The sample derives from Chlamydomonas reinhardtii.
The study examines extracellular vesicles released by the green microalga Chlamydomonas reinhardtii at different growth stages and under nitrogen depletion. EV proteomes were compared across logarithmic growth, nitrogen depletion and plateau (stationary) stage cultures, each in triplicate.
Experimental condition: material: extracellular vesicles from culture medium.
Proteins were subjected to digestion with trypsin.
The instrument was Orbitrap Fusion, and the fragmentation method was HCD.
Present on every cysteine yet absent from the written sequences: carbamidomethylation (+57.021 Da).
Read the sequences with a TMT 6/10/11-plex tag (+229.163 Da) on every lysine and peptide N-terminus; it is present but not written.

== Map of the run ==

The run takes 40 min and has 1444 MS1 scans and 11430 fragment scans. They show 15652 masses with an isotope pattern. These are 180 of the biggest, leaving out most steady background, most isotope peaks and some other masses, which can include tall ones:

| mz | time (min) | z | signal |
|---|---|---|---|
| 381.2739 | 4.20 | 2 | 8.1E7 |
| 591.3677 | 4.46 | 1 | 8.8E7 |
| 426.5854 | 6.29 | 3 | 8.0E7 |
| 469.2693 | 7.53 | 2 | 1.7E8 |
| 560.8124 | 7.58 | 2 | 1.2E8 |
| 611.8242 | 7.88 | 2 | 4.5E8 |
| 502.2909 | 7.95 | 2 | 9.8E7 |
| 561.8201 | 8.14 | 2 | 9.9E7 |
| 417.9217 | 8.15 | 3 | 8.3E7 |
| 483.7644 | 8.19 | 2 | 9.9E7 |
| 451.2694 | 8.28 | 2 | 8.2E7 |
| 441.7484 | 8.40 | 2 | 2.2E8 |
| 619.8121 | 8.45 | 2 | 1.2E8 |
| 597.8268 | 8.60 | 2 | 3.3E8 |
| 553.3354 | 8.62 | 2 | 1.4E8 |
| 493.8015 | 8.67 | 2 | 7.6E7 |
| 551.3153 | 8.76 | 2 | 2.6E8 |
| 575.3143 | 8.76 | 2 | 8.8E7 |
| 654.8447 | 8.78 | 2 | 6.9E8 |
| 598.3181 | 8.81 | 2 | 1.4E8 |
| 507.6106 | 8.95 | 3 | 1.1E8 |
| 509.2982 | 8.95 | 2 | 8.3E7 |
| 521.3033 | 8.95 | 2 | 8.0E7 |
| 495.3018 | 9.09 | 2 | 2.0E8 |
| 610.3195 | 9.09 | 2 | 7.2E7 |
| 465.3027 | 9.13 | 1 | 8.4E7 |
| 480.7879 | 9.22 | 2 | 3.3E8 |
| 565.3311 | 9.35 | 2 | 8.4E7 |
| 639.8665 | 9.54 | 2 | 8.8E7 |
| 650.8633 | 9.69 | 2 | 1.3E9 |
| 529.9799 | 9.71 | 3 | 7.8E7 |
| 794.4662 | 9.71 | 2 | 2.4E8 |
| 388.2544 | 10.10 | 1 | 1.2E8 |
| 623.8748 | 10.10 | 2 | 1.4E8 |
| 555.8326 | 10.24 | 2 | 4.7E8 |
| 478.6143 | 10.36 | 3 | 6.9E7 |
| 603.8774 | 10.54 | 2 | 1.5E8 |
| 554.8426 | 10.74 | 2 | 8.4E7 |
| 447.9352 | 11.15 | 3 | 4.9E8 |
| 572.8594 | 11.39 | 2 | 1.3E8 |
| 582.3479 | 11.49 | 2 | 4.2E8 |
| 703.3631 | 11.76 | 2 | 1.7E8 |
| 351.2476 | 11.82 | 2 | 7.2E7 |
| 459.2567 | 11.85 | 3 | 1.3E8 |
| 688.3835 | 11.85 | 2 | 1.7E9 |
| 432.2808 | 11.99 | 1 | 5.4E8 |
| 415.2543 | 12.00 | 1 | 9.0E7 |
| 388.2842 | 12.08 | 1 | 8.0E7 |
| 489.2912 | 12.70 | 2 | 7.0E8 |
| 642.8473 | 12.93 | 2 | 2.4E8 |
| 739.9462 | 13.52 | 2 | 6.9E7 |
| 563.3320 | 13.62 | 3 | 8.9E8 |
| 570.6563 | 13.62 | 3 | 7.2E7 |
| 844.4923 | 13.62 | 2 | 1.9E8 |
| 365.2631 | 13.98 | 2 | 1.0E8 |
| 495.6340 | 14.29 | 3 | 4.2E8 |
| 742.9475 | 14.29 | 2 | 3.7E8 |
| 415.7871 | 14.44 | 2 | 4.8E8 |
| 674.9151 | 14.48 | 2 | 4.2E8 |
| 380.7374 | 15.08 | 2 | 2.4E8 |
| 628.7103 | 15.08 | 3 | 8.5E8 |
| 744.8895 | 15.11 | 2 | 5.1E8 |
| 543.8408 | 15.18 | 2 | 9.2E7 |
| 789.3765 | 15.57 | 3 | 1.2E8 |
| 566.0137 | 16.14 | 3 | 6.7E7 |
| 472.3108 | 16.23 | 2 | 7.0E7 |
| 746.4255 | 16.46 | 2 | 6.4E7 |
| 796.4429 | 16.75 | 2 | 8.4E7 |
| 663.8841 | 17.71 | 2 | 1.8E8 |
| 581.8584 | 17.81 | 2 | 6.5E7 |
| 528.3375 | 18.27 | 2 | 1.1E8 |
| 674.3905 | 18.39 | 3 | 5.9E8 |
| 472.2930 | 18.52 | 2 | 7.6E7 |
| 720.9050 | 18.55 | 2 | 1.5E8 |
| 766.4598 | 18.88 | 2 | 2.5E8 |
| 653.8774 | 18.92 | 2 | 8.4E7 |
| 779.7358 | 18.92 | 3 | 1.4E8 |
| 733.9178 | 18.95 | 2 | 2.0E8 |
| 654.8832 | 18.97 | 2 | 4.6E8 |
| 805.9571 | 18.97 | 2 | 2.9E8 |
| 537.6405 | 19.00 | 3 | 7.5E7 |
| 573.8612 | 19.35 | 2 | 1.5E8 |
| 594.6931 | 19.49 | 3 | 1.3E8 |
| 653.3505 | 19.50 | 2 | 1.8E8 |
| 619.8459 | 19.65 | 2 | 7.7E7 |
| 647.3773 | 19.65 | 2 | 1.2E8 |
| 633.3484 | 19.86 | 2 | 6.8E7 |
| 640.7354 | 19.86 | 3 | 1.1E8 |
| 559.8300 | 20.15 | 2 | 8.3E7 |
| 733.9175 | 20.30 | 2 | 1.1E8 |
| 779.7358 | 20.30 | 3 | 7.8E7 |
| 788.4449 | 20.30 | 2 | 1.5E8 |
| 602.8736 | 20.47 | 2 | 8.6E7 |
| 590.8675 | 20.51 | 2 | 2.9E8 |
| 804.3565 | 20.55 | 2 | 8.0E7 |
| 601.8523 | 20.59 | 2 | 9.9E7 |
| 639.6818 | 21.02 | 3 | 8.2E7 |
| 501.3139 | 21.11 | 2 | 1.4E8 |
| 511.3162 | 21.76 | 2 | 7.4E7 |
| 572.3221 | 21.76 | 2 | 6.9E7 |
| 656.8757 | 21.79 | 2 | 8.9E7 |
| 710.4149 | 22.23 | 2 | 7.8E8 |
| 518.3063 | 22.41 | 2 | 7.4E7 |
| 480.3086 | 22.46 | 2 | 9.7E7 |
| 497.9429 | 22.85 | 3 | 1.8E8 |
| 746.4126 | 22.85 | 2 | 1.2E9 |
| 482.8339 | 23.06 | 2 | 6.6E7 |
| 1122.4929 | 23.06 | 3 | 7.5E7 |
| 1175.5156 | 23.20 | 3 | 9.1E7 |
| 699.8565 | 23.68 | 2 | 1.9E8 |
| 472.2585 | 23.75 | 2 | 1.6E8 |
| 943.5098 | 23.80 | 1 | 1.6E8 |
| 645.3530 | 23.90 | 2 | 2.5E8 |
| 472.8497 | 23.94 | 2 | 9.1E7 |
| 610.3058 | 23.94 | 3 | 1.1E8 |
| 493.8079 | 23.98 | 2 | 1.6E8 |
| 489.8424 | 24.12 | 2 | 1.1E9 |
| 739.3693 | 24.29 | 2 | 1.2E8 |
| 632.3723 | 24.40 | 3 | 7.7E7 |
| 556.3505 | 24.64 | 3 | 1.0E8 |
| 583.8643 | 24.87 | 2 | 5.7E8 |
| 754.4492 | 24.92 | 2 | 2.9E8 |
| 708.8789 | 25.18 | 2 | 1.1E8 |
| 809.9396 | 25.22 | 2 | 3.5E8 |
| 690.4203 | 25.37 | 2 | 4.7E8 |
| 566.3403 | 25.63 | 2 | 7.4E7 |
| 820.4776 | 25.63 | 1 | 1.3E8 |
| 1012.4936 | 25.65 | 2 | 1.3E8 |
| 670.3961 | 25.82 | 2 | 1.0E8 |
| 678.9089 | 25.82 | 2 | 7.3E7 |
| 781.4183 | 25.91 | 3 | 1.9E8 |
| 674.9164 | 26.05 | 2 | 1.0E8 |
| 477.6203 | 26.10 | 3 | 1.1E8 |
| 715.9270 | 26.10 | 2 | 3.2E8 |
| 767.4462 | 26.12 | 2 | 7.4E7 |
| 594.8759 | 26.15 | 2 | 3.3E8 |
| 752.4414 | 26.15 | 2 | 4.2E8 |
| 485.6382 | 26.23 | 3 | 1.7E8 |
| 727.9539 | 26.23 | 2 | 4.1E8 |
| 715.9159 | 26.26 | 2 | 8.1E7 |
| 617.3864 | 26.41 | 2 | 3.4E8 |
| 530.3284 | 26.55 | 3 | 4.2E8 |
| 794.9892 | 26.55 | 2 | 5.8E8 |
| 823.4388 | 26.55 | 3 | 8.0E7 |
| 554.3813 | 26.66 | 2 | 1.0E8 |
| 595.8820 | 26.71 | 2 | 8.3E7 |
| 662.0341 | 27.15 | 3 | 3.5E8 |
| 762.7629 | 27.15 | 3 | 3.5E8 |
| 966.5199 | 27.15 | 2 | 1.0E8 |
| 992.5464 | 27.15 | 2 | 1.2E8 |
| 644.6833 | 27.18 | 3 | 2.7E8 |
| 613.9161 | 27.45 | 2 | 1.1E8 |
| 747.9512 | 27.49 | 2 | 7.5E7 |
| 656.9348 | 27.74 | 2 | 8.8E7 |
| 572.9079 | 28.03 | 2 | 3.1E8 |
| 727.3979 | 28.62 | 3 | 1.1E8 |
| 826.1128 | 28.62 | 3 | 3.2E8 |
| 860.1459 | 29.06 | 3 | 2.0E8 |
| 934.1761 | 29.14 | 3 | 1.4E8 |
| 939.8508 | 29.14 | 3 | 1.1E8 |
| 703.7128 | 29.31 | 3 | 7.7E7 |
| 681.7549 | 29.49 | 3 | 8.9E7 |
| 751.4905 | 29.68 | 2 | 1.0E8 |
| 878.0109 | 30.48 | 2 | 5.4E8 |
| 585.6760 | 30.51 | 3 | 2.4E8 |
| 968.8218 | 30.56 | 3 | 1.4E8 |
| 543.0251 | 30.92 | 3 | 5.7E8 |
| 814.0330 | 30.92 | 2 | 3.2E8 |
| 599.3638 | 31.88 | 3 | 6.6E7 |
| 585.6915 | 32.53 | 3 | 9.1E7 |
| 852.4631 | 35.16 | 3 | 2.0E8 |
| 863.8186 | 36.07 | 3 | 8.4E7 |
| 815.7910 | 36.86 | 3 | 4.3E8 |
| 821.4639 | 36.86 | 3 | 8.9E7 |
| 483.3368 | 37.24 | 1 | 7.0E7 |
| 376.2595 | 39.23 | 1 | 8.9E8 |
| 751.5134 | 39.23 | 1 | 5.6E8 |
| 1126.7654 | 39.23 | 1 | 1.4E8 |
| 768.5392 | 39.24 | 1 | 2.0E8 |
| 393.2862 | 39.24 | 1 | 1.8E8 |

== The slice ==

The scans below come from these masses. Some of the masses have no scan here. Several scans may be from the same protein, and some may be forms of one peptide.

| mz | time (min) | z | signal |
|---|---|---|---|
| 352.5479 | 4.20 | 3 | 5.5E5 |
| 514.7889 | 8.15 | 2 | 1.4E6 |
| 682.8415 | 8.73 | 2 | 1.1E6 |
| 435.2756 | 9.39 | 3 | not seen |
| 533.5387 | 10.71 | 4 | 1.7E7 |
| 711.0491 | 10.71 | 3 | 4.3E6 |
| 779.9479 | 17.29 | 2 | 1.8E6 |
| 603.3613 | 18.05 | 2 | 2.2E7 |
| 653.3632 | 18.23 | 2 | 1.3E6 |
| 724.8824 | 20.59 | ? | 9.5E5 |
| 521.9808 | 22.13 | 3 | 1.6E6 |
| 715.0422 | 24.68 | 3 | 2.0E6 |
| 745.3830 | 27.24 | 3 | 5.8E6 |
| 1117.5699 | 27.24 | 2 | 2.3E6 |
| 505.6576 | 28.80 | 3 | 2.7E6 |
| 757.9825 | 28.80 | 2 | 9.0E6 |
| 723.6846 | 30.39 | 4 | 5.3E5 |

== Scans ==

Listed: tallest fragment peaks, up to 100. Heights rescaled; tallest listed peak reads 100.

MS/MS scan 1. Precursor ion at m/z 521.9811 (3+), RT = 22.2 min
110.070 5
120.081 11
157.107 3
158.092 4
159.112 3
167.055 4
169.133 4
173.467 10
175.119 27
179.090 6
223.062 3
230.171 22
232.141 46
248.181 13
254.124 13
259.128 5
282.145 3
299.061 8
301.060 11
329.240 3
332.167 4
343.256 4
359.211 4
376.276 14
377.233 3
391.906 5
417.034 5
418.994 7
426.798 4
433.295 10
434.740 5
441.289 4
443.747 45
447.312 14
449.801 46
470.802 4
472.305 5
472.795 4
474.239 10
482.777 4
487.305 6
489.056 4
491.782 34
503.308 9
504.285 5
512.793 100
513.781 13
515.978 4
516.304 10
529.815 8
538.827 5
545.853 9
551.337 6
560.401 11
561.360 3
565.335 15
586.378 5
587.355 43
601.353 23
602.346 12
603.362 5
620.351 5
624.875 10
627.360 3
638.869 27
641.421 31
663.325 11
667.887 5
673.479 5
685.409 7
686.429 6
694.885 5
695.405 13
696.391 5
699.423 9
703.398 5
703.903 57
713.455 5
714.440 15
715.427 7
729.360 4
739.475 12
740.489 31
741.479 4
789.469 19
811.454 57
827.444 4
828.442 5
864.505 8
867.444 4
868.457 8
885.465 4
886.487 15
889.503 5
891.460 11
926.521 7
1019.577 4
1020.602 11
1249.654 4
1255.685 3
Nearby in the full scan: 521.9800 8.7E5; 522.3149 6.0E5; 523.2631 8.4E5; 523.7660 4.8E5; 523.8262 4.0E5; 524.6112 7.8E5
Identified fragments:
175.119	y_1+ +R
620.351	y_5+
545.853	y_7++ +KI
603.362	y_8++ +D
359.211	b_1+ +E
474.239	b_2+ +D
472.795	b_4++ +KI
529.815	b_5++ +N
565.335	b_6++ +A
638.869	b_7++ +F
695.405	b_8++ +I
157.107	y_1-H2O+
158.092	y_1-NH3+
515.978	parent-H2O+++
516.304	parent-NH3+++
120.081	imm F
230.171	tag ion
Peptide candidates:
- EDKINAFIR	high
From: 60S ribosomal protein L7 (CHLRE_12g537800v5, A0A2K3D598)

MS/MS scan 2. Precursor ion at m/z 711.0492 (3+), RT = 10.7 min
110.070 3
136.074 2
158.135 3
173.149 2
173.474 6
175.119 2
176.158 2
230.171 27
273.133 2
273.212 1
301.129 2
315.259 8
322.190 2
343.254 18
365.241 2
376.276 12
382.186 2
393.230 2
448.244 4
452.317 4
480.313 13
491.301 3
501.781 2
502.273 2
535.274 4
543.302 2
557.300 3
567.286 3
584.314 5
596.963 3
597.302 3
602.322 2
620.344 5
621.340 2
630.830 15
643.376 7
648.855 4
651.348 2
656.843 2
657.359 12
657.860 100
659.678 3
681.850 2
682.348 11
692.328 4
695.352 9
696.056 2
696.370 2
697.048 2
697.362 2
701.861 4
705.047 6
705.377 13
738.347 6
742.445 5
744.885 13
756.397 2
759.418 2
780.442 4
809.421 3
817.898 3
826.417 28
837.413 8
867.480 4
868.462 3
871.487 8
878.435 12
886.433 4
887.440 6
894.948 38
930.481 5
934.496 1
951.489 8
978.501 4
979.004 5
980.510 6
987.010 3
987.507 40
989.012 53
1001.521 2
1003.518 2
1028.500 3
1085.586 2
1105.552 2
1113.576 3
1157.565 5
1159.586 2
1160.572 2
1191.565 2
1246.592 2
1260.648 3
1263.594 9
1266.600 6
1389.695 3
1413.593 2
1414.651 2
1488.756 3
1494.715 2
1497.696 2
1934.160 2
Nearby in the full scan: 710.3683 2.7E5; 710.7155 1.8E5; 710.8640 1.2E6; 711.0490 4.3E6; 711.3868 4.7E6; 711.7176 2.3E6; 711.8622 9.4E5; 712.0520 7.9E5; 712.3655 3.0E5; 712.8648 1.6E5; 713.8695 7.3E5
Identified fragments:
376.276	y_1+ +K
491.301	y_2+ +D
620.344	y_3+ +E
602.322	y_9++
1260.648	y_10+ +G
630.830	y_10++
1389.695	y_11+ +E
695.352	y_11++
1488.756	y_12+ +V
744.885	y_12++
826.417	y_13++ +Y
894.948	y_14++ +H
596.963	y_14+++
343.254	b_1+ +L
480.313	b_2+ +H
643.376	b_3+ +Y
322.190	b_3++
742.445	b_4+ +V
871.487	b_5+ +E
557.300	b_8++ +GGQ
756.397	b_12++
878.435	b_14++ +ED
759.418	y_4-NH3+
930.481	y_6-NH3+
1001.521	y_7-NH3+
817.898	y_13-NH3++
886.433	y_14-NH3++
315.259	a_1+
452.317	a_2+
705.047	parent-H2O+++
705.377	parent-NH3+++
110.070	imm H
136.074	imm Y
230.171	tag ion
597.302	y_14+++ iso1
Peptide candidates:
- LHYVEGGQAGNREDK	very high
From: 60S ribosomal protein L7 (CHLRE_12g537800v5, A0A2K3D598)
Probable co-eluting peptide: YCANVPPGSAR, 2+, precursor 710.86. Ions: y_1+ 175.119, y_6+ 584.314, b_4+ 738.347, b_5+ 837.413, y_9+ 868.462, y_10+ 1028.500

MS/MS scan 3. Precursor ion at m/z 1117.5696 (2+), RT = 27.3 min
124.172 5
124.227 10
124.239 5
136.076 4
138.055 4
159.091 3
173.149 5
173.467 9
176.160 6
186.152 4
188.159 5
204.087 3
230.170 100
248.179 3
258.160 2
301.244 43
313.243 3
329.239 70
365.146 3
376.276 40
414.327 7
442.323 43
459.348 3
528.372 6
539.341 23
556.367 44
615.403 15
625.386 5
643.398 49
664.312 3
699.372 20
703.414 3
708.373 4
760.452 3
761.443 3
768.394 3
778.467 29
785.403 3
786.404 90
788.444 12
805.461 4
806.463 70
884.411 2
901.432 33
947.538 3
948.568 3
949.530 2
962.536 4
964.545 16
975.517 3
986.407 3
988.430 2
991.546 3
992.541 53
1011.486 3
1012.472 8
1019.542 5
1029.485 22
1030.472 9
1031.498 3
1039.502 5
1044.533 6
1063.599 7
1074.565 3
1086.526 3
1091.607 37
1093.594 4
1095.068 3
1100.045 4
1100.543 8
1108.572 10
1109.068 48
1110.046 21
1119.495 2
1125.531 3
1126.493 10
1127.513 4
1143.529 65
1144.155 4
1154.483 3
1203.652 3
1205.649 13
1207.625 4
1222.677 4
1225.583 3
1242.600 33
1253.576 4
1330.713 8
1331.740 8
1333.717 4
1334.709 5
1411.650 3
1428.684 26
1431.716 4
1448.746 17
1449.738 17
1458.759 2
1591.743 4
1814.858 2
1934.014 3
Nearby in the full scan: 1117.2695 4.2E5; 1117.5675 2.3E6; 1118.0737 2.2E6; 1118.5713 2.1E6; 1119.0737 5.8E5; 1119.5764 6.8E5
Identified fragments:
376.276	y_1+ +K
539.341	y_2+ +Y
699.372	y_3+ +C
786.404	y_4+ +S
901.432	y_5+ +D
1029.485	y_6+ +Q
1143.529	y_7+ +N
1242.600	y_8+ +V
1428.684	y_9+ +W
1591.743	y_10+ +Y
329.239	b_1+ +V
442.323	b_2+ +L
556.367	b_3+ +N
643.398	b_4+ +S
806.463	b_5+ +Y
992.541	b_6+ +W
1091.607	b_7+ +V
1205.649	b_8+ +N
1333.717	b_9+ +Q
1448.746	b_10+ +D
768.394	y_4-H2O+
884.411	y_5-NH3+
1011.486	y_6-H2O+
1012.472	y_6-NH3+
1125.531	y_7-H2O+
1225.583	y_8-NH3+
1411.650	y_9-NH3+
625.386	b_4-H2O+
788.444	b_5-H2O+
975.517	b_6-NH3+
1431.716	b_10-NH3+
301.244	a_1+
414.327	a_2+
528.372	a_3+
615.403	a_4+
778.467	a_5+
964.545	a_6+
1108.572	parent-H2O++
365.146	internal-NSY
136.076	imm Y
159.091	imm W
230.170	tag ion
1334.709	b_9+ iso1
1449.738	b_10+ iso1
Peptide candidates:
- VLNSYWVNQDSCYK	very high
From: Ribosomal protein L15 (CHLRE_02g091100v5, A0A2K3E189)

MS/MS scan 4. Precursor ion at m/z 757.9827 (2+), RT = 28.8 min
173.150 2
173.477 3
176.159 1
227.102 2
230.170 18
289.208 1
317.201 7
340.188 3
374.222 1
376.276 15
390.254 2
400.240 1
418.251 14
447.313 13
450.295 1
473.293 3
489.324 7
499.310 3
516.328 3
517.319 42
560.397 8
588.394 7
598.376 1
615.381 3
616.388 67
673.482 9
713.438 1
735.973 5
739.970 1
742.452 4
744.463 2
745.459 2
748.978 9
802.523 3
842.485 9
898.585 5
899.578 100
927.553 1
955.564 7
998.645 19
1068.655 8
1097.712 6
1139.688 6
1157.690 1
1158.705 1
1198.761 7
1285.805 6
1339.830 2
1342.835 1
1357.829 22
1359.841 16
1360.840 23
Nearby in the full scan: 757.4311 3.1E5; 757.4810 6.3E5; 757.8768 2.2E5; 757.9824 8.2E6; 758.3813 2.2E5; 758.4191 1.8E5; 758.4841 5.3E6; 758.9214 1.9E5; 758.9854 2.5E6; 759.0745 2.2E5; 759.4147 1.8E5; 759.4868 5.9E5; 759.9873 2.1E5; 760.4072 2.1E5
Identified fragments:
376.276	y_1+ +K
447.313	y_2+ +A
560.397	y_3+ +L
673.482	y_4+ +L
802.523	y_5+ +E
899.578	y_6+ +P
450.295	y_6++
998.645	y_7+ +V
1097.712	y_8+ +V
1198.761	y_9+ +T
317.201	b_1+ +S
418.251	b_2+ +T
517.319	b_3+ +V
616.388	b_4+ +V
713.438	b_5+ +P
842.485	b_6+ +E
955.564	b_7+ +L
1068.655	b_8+ +L
1139.688	b_9+ +A
400.240	b_2-H2O+
499.310	b_3-H2O+
598.376	b_4-H2O+
289.208	a_1+
390.254	a_2+
489.324	a_3+
588.394	a_4+
748.978	parent-H2O++
227.102	internal-PE
340.188	internal-PEL
230.170	tag ion
Peptide candidates:
- STVVPELLAK	very high
From: 60S ribosomal protein L7 (CHLRE_12g537800v5, A0A2K3D598)

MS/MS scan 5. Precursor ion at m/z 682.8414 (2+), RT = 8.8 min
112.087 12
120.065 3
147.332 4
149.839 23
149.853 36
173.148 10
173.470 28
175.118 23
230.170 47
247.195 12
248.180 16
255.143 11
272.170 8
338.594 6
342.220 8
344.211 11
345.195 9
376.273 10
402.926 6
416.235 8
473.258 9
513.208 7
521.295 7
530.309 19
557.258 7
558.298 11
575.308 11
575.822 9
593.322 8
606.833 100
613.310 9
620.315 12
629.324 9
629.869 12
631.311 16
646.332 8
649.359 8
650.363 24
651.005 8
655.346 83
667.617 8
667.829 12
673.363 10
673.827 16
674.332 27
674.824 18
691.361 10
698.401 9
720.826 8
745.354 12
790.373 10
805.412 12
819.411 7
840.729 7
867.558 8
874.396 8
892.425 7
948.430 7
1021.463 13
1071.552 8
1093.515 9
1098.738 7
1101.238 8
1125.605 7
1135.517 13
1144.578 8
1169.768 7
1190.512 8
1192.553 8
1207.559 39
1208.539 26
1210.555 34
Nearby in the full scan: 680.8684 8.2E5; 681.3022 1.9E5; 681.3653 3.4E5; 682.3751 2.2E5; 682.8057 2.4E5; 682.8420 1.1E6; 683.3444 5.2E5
Identified fragments:
175.118	y_1+ +R
272.170	y_2+ +P
674.332	y_6+
745.354	y_7+ +A
874.396	y_8+ +E
1021.463	y_9+ +F
344.211	b_1+ +N
620.315	b_3+ +FE
691.361	b_4+ +A
805.412	b_5+ +N
892.425	b_6+ +S
1093.515	b_8+ +NS
255.143	y_2-NH3+
673.363	b_4-H2O+
673.827	parent-H2O++
112.087	imm R-NH3
230.170	tag ion
Peptide candidates:
- NFEANSNSPR	very high
From: Uncharacterized protein (CHLRE_12g548900v5, A0A2K3D6B3)

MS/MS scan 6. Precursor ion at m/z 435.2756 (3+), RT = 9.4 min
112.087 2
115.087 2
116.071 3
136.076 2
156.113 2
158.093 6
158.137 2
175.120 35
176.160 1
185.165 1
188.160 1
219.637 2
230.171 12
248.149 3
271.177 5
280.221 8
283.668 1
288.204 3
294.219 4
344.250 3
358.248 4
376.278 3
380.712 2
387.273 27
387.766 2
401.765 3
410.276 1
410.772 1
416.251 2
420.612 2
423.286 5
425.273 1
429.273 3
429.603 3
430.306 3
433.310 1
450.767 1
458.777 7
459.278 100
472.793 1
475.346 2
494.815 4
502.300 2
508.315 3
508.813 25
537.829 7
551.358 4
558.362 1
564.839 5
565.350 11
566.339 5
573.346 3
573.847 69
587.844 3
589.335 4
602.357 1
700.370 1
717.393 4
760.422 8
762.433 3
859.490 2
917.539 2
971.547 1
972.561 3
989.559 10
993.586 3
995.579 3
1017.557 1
Identified fragments:
175.120	y_1+ +R
288.204	y_2+ +L
387.273	y_3+ +V
502.300	y_4+ +D
589.335	y_5+ +S
717.393	y_6+ +Q
294.219	b_1++ +K
358.248	b_2++ +Q
401.765	b_3++ +S
459.278	b_4++ +D
508.813	b_5++ +V
565.350	b_6++ +L
158.093	y_1-NH3+
271.177	y_2-NH3+
700.370	y_6-NH3+
450.767	b_4-NH3++
429.273	parent-H2O+++
429.603	parent-NH3+++
112.087	imm R-NH3
230.171	tag ion
Peptide candidates:
- KQSDVLR	very high
From: Ribosomal protein L15 (CHLRE_02g091100v5, A0A2K3E189)

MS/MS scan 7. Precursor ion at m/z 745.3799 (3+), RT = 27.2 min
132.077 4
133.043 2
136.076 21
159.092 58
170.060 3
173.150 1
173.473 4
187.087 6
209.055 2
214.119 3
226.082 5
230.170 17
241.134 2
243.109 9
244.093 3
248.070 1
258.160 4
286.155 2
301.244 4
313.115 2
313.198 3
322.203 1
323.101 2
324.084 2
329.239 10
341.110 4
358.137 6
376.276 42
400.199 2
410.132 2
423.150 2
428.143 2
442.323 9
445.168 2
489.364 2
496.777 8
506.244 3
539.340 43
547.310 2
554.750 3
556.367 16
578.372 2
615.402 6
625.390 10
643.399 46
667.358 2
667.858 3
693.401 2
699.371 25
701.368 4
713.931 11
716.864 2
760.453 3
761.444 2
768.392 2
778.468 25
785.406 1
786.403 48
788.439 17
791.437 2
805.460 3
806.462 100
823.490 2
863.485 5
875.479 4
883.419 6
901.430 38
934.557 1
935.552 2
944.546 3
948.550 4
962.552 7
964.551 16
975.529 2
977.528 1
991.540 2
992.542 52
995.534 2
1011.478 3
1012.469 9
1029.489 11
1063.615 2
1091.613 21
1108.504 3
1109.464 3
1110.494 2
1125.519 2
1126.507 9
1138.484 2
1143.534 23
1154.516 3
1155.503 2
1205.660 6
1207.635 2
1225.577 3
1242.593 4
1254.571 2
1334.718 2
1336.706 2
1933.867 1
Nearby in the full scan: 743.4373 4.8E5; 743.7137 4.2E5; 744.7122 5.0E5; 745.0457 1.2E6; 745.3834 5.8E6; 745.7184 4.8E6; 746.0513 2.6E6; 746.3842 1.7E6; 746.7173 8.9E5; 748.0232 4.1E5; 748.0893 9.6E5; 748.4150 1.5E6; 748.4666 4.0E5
The same neutral mass as scan 3, at another charge and at about the same time. The peaks in common include that scan's y_1+, y_2+, y_3+, y_4+, y_5+, y_6+, y_7+ and y_8+.
Identified fragments:
376.276	y_1+ +K
539.340	y_2+ +Y
699.371	y_3+ +C
786.403	y_4+ +S
901.430	y_5+ +D
1029.489	y_6+ +Q
1143.534	y_7+ +N
1242.593	y_8+ +V
329.239	b_1+ +V
442.323	b_2+ +L
556.367	b_3+ +N
643.399	b_4+ +S
806.462	b_5+ +Y
992.542	b_6+ +W
1091.613	b_7+ +V
1205.660	b_8+ +N
768.392	y_4-H2O+
883.419	y_5-H2O+
1011.478	y_6-H2O+
1012.469	y_6-NH3+
506.244	y_6-H2O++
1125.519	y_7-H2O+
1126.507	y_7-NH3+
1225.577	y_8-NH3+
625.390	b_4-H2O+
301.244	a_1+
615.402	a_4+
778.468	a_5+
964.551	a_6+
1063.615	a_7+
214.119	internal-VN
243.109	internal-NQ
244.093	internal-QD
248.070	internal-SC
258.160	internal-WV-CO
286.155	internal-WV
358.137	internal-NQD
400.199	internal-WVN
445.168	internal-NQDS
133.043	imm C(cam)
136.076	imm Y
159.092	imm W
230.170	tag ion
Peptide candidates:
- VLNSYWVNQDSCYK	very high
From: Ribosomal protein L15 (CHLRE_02g091100v5, A0A2K3E189)

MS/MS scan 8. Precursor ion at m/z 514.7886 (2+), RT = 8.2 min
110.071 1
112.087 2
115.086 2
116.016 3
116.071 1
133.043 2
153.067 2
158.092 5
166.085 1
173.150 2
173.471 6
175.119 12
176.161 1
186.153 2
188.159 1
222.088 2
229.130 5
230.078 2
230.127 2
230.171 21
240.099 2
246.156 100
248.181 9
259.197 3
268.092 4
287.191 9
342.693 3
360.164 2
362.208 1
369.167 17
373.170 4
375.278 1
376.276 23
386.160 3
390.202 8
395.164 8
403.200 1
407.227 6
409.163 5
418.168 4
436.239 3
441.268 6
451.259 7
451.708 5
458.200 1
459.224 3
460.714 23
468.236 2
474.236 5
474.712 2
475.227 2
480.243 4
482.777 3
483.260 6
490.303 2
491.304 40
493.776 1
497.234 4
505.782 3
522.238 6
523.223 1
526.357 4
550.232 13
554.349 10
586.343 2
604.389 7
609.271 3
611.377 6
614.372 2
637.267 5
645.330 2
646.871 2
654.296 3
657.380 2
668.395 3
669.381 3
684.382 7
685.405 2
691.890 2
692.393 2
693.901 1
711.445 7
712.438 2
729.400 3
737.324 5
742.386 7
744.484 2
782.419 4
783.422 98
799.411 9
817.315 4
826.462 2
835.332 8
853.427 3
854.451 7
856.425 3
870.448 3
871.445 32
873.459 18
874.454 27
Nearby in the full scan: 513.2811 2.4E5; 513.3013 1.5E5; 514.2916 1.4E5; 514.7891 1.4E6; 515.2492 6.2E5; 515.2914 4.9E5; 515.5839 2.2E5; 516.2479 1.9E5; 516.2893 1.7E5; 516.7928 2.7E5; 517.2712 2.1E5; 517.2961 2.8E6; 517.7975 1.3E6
Identified fragments:
175.119	y_1+ +R
246.156	y_2+ +A
475.227	y_5+ +GGD
645.330	y_7+ +GL
742.386	y_8+ +P
287.191	b_1+ +G
441.268	b_3+ +PG
554.349	b_4+ +L
611.377	b_5+ +G
668.395	b_6+ +G
783.422	b_7+ +D
854.451	b_8+ +A
158.092	y_1-NH3+
229.130	y_2-NH3+
458.200	y_5-NH3+
259.197	a_1+
526.357	a_4+
826.462	a_8+
505.782	parent-H2O++
230.078	internal-GGD
497.234	internal-PGLGGD
112.087	imm R-NH3
230.171	tag ion
Peptide candidates:
- GPGLGGDAR	very high
From: Vacuolar protein sorting-associated protein 35 (CHLRE_01g029650v5, A0A2K3E6N4)

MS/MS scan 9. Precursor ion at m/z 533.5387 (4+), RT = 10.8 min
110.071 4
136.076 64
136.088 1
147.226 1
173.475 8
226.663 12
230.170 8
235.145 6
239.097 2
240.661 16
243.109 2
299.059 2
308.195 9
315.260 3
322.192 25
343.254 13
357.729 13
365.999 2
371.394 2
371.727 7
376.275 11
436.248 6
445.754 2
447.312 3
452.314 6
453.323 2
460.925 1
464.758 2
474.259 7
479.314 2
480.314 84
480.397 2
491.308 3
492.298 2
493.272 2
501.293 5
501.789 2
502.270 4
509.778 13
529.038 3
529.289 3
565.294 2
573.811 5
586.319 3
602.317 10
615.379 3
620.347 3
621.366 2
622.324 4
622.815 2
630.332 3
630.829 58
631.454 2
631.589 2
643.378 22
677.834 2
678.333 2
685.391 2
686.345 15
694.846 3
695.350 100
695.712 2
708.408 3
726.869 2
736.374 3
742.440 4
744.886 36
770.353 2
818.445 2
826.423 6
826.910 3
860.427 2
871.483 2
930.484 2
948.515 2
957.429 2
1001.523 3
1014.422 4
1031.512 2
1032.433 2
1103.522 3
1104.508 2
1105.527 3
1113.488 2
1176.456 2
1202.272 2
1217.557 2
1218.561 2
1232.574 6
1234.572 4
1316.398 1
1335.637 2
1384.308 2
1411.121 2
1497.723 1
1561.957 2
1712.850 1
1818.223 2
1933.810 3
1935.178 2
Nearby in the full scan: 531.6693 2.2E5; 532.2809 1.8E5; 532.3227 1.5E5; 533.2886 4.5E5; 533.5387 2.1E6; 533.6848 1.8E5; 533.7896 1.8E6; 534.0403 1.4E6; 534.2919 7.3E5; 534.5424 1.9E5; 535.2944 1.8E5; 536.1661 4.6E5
Same neutral mass as scan 2, at another charge and at about the same time. Shared peaks include scan 2's y_1+, y_2+, y_3+, y_9++, y_10++, y_11++, y_12++ and y_13++.
Identified fragments:
376.275	y_1+ +K
491.308	y_2+ +D
620.347	y_3+ +E
445.754	y_5++ +NR
474.259	y_6++ +G
509.778	y_7++ +A
573.811	y_8++ +Q
602.317	y_9++ +G
630.829	y_10++ +G
695.350	y_11++ +E
744.886	y_12++ +V
826.423	y_13++ +Y
343.254	b_1+ +L
480.314	b_2+ +H
240.661	b_2++
643.378	b_3+ +Y
322.192	b_3++
742.440	b_4+ +V
371.727	b_4++
871.483	b_5+ +E
436.248	b_5++
464.758	b_6++ +G
493.272	b_7++ +G
930.484	y_6-NH3+
1001.523	y_7-NH3+
565.294	y_8-NH3++
686.345	y_11-H2O++
736.374	y_12-NH3++
315.260	a_1+
452.314	a_2+
615.379	a_3+
529.038	parent-H2O++++
243.109	internal-GGQ
110.071	imm H
136.076	imm Y
230.170	tag ion
529.289	parent-H2O++++ iso1
Peptide candidates:
- LHYVEGGQAGNREDK	very high
From: 60S ribosomal protein L7 (CHLRE_12g537800v5, A0A2K3D598)

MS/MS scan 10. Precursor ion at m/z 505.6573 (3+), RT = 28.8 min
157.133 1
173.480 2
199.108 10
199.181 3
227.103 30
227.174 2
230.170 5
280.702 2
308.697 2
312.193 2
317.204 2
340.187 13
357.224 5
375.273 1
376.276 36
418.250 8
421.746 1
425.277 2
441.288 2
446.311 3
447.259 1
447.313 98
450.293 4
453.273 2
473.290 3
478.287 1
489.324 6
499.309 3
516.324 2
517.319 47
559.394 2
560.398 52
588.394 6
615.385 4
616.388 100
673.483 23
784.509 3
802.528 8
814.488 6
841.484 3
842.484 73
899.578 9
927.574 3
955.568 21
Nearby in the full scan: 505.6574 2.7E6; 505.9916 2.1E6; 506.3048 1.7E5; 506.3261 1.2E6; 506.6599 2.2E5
The same neutral mass as scan 4, in a different charge state and at about the same time. The peaks in common include that scan's b_7+, y_1+, y_2+, y_3+, y_4+, y_5+, y_6+ and y_6++.
Identified fragments:
376.276	y_1+ +K
447.313	y_2+ +A
560.398	y_3+ +L
280.702	y_3++
673.483	y_4+ +L
802.528	y_5+ +E
899.578	y_6+ +P
450.293	y_6++
317.204	b_1+ +S
418.250	b_2+ +T
517.319	b_3+ +V
616.388	b_4+ +V
842.484	b_6+ +PE
955.568	b_7+ +L
784.509	y_5-H2O+
441.288	y_6-H2O++
499.309	b_3-H2O+
489.324	a_3+
588.394	a_4+
814.488	a_6+
927.574	a_7+
199.108	internal-PE-CO
199.181	internal-LL-CO
227.103	internal-PE
227.174	internal-LL
340.187	internal-PEL
453.273	internal-PELL
230.170	tag ion
Peptide candidates:
- STVVPELLAK	very high
From: 60S ribosomal protein L7 (CHLRE_12g537800v5, A0A2K3D598)

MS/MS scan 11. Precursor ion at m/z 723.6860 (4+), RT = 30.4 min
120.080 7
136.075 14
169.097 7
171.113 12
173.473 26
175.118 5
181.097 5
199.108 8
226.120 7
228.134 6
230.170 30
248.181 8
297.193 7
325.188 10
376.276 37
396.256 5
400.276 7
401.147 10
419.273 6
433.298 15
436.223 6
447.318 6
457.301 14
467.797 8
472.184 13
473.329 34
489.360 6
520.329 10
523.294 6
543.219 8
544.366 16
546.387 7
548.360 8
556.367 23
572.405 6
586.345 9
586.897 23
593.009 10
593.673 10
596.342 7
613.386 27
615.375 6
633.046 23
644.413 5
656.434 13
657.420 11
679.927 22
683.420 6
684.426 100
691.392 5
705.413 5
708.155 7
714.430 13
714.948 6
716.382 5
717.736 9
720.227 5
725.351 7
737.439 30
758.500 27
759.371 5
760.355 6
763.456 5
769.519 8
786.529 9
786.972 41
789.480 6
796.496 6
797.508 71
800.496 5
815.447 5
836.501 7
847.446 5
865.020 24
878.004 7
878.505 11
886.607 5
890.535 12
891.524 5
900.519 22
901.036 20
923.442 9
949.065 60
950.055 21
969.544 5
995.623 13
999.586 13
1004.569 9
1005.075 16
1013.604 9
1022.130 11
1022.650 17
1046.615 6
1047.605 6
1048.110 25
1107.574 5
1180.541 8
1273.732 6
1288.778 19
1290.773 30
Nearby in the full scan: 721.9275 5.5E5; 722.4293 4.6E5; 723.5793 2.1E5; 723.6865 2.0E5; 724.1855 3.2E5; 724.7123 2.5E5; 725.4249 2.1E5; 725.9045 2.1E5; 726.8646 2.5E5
Identified fragments:
376.276	y_1+ +K
447.318	y_2+ +A
548.360	y_3+ +T
758.500	y_5+ +PL
586.897	y_7++ +GK
644.413	y_8++ +D
679.927	y_9++ +A
737.439	y_10++ +D
786.972	y_11++ +V
836.501	y_12++ +V
865.020	y_13++ +G
949.065	y_15++ +PA
633.046	y_15+++
999.586	y_16++ +T
1048.110	y_17++ +P
457.301	b_3+ +AGV
556.367	b_4+ +V
613.386	b_5+ +G
684.426	b_6+ +A
797.508	b_7+ +I
995.623	b_9+ +PT
891.524	y_14-H2O++
656.434	a_6+
769.519	a_7+
169.097	internal-PA
171.113	internal-PT-CO
181.097	internal-PT-H2O
199.108	internal-PT
226.120	internal-PAG
228.134	internal-VGA
325.188	internal-PAGV
230.170	tag ion
Peptide candidates:
- AGVVGAIPTPAGVVDADGKPLTAK	very high
From: 3-oxo-5-alpha-steroid 4-dehydrogenase C-terminal domain-containing protein (CHLRE_17g720950v5, A8J6E6)

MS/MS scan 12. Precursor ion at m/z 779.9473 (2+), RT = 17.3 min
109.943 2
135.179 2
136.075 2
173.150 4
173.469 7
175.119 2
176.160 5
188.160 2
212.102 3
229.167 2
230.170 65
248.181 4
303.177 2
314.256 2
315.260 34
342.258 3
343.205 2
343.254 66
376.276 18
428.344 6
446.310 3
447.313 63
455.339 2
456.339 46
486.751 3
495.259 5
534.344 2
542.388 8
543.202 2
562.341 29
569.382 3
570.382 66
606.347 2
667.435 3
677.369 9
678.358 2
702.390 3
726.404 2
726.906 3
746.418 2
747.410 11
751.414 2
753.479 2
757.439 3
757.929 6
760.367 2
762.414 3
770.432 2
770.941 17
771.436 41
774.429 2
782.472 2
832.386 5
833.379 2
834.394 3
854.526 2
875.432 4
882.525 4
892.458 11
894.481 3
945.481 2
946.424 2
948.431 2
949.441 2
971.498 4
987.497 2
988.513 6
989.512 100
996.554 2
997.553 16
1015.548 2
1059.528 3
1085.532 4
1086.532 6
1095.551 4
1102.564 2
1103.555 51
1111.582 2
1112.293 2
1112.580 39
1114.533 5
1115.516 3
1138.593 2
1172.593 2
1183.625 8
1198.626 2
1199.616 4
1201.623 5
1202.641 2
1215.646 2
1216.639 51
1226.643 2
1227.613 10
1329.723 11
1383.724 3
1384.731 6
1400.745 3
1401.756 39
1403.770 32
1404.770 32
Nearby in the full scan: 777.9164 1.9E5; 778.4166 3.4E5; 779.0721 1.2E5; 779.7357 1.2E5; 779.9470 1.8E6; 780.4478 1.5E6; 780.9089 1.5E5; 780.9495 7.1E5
Identified fragments:
376.276	y_1+ +K
447.313	y_2+ +A
562.341	y_3+ +D
677.369	y_4+ +D
892.458	y_6+ +NT
989.512	y_7+ +P
495.259	y_7++
1103.555	y_8+ +N
1216.639	y_9+ +I
343.254	b_1+ +I
456.339	b_2+ +I
570.382	b_3+ +N
667.435	b_4+ +P
882.525	b_6+ +NT
997.553	b_7+ +D
1112.580	b_8+ +D
1183.625	b_9+ +A
875.432	y_6-NH3+
971.498	y_7-H2O+
486.751	y_7-NH3++
1086.532	y_8-NH3+
1198.626	y_9-H2O+
1199.616	y_9-NH3+
1095.551	b_8-NH3+
315.260	a_1+
428.344	a_2+
542.388	a_3+
854.526	a_6+
770.941	parent-H2O++
771.436	parent-NH3++
212.102	internal-NP
543.202	internal-PNTDD
230.170	tag ion
Peptide candidates:
- IINPNTDDAK	very high
From: AAA+ ATPase domain-containing protein (CHLRE_14g625400v5, A8IV67)

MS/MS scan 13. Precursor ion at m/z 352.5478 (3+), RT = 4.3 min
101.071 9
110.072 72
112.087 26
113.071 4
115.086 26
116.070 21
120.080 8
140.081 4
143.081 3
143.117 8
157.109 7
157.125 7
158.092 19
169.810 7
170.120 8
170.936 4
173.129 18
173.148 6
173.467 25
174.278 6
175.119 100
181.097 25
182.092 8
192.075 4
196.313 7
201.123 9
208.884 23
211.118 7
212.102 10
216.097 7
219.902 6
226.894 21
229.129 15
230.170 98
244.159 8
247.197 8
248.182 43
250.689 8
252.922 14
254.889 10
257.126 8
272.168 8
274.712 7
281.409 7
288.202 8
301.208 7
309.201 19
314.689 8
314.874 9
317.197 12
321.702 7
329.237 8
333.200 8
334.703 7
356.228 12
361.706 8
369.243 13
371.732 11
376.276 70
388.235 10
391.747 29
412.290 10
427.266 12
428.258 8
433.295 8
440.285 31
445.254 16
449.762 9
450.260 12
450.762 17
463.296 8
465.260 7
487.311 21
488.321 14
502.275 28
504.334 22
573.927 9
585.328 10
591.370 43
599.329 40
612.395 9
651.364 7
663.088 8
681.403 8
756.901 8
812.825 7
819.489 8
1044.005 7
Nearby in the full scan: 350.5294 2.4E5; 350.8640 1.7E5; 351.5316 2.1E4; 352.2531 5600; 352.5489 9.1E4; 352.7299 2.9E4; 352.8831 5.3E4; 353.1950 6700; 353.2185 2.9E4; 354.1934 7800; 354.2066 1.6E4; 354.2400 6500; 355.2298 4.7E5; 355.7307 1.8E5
Identified fragments: nothing assigned
Peptide candidates: unknown

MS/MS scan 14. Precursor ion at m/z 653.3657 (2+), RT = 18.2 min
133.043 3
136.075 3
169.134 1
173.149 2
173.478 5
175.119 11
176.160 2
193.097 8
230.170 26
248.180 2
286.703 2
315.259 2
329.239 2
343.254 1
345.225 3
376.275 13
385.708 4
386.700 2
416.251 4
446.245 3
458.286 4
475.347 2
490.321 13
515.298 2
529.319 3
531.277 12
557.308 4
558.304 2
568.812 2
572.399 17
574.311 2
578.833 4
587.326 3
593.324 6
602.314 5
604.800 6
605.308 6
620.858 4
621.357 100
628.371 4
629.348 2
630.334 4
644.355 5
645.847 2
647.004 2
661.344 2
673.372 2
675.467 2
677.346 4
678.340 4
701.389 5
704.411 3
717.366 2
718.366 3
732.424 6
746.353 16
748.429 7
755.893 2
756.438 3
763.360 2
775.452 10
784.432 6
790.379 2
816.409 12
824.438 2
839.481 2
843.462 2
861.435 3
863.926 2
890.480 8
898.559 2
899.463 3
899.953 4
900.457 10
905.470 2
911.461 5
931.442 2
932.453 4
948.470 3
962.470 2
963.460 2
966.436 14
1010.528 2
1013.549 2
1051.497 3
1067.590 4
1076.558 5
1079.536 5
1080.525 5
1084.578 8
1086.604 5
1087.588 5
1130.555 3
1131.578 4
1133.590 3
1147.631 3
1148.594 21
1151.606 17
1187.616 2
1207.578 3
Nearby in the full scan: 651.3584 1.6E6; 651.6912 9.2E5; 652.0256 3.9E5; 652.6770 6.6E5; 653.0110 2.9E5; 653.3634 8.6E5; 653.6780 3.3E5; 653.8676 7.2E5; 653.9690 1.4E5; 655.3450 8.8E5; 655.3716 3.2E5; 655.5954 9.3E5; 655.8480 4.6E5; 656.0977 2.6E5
Identified fragments:
376.275	y_1+ +K
490.321	y_2+ +N
704.411	y_4+ +VD
775.452	y_5+ +A
890.480	y_6+ +D
416.251	b_1+ +W
531.277	b_2+ +D
602.314	b_3+ +A
701.389	b_4+ +V
816.409	b_5+ +D
644.355	parent-H2O++
230.170	tag ion
Peptide candidates:
- WDAVDNK	very high
From: Cyanobacterial aminoacyl-tRNA synthetase CAAD domain-containing protein (CHLRE_05g233950v5, A0A2K3DRS1)

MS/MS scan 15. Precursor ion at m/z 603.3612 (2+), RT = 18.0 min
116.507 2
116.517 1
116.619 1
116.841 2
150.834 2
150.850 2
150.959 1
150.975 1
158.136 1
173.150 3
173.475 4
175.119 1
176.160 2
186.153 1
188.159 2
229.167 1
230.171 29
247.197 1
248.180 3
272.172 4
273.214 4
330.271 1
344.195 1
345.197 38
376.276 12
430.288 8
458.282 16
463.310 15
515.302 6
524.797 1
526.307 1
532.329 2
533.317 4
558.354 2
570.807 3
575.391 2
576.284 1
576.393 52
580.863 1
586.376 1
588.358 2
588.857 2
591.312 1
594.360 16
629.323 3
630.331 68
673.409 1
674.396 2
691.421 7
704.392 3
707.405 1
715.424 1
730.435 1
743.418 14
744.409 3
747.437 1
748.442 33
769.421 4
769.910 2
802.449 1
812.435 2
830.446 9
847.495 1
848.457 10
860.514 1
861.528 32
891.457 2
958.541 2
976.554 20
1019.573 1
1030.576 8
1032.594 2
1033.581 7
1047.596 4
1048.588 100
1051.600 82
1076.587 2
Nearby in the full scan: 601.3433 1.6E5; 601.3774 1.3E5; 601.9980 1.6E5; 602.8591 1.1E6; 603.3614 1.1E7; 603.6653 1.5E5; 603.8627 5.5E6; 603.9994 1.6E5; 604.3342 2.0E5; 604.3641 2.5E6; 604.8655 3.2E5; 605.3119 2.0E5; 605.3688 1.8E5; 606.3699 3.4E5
Identified fragments:
376.276	y_1+ +K
463.310	y_2+ +S
576.393	y_3+ +L
691.421	y_4+ +D
748.442	y_5+ +G
861.528	y_6+ +I
345.197	b_1+ +D
458.282	b_2+ +I
515.302	b_3+ +G
630.331	b_4+ +D
743.418	b_5+ +L
830.446	b_6+ +S
673.409	y_4-H2O+
674.396	y_4-NH3+
730.435	y_5-H2O+
812.435	b_6-H2O+
430.288	a_2+
715.424	a_5+
802.449	a_6+
594.360	parent-H2O++
230.171	tag ion
Peptide candidates:
- DIGDLSK	very high
From: Cyanobacterial aminoacyl-tRNA synthetase CAAD domain-containing protein (CHLRE_05g233950v5, A0A2K3DRS1)

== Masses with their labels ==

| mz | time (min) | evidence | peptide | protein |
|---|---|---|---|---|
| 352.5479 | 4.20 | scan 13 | no label | - |
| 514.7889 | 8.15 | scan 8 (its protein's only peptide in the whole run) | GPGLGGDAR | Vacuolar protein sorting-associated protein 35 (A0A2K3E6N4) (rests on one peptide) |
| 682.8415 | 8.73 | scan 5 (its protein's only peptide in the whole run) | NFEANSNSPR | Uncharacterized protein (A0A2K3D6B3) (rests on one peptide) |
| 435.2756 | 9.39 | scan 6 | KQSDVLR | Ribosomal protein L15 (A0A2K3E189) |
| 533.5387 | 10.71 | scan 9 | LHYVEGGQAGNREDK | 60S ribosomal protein L7 (A0A2K3D598) |
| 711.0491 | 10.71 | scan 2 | LHYVEGGQAGNREDK | 60S ribosomal protein L7 (A0A2K3D598) |
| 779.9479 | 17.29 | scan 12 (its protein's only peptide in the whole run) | IINPNTDDAK | AAA+ ATPase domain-containing protein (A8IV67) (rests on one peptide) |
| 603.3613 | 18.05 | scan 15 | DIGDLSK | Cyanobacterial aminoacyl-tRNA synthetase CAAD domain-containing protein (A0A2K3DRS1) |
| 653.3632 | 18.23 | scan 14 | WDAVDNK | Cyanobacterial aminoacyl-tRNA synthetase CAAD domain-containing protein (A0A2K3DRS1) |
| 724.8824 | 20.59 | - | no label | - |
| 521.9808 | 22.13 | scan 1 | EDKINAFIR | 60S ribosomal protein L7 (A0A2K3D598) |
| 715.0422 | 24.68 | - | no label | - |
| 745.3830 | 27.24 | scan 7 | VLNSYWVNQDSCYK | Ribosomal protein L15 (A0A2K3E189) |
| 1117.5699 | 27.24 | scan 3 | VLNSYWVNQDSCYK | Ribosomal protein L15 (A0A2K3E189) |
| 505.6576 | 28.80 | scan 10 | STVVPELLAK | 60S ribosomal protein L7 (A0A2K3D598) |
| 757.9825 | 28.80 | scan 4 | STVVPELLAK | 60S ribosomal protein L7 (A0A2K3D598) |
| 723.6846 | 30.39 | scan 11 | AGVVGAIPTPAGVVDADGKPLTAK | 3-oxo-5-alpha-steroid 4-dehydrogenase C-terminal domain-containing protein (A8J6E6) |

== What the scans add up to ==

- Scans 1, 2, 4, 9 and 10: 3 peptides of 60S ribosomal protein L7 (CHLRE_12g537800v5, A0A2K3D598). These scans cover residues 2-11 and 216-236 of its 239 residues.
- Scans 3, 6 and 7: 2 peptides of Ribosomal protein L15 (CHLRE_02g091100v5, A0A2K3E189). These scans cover residues 42-48 and 143-156 of its 232 residues.
- Scans 14 and 15: 2 peptides of Cyanobacterial aminoacyl-tRNA synthetase CAAD domain-containing protein (CHLRE_05g233950v5, A0A2K3DRS1). These scans cover residues 64-70 and 132-138 of its 144 residues.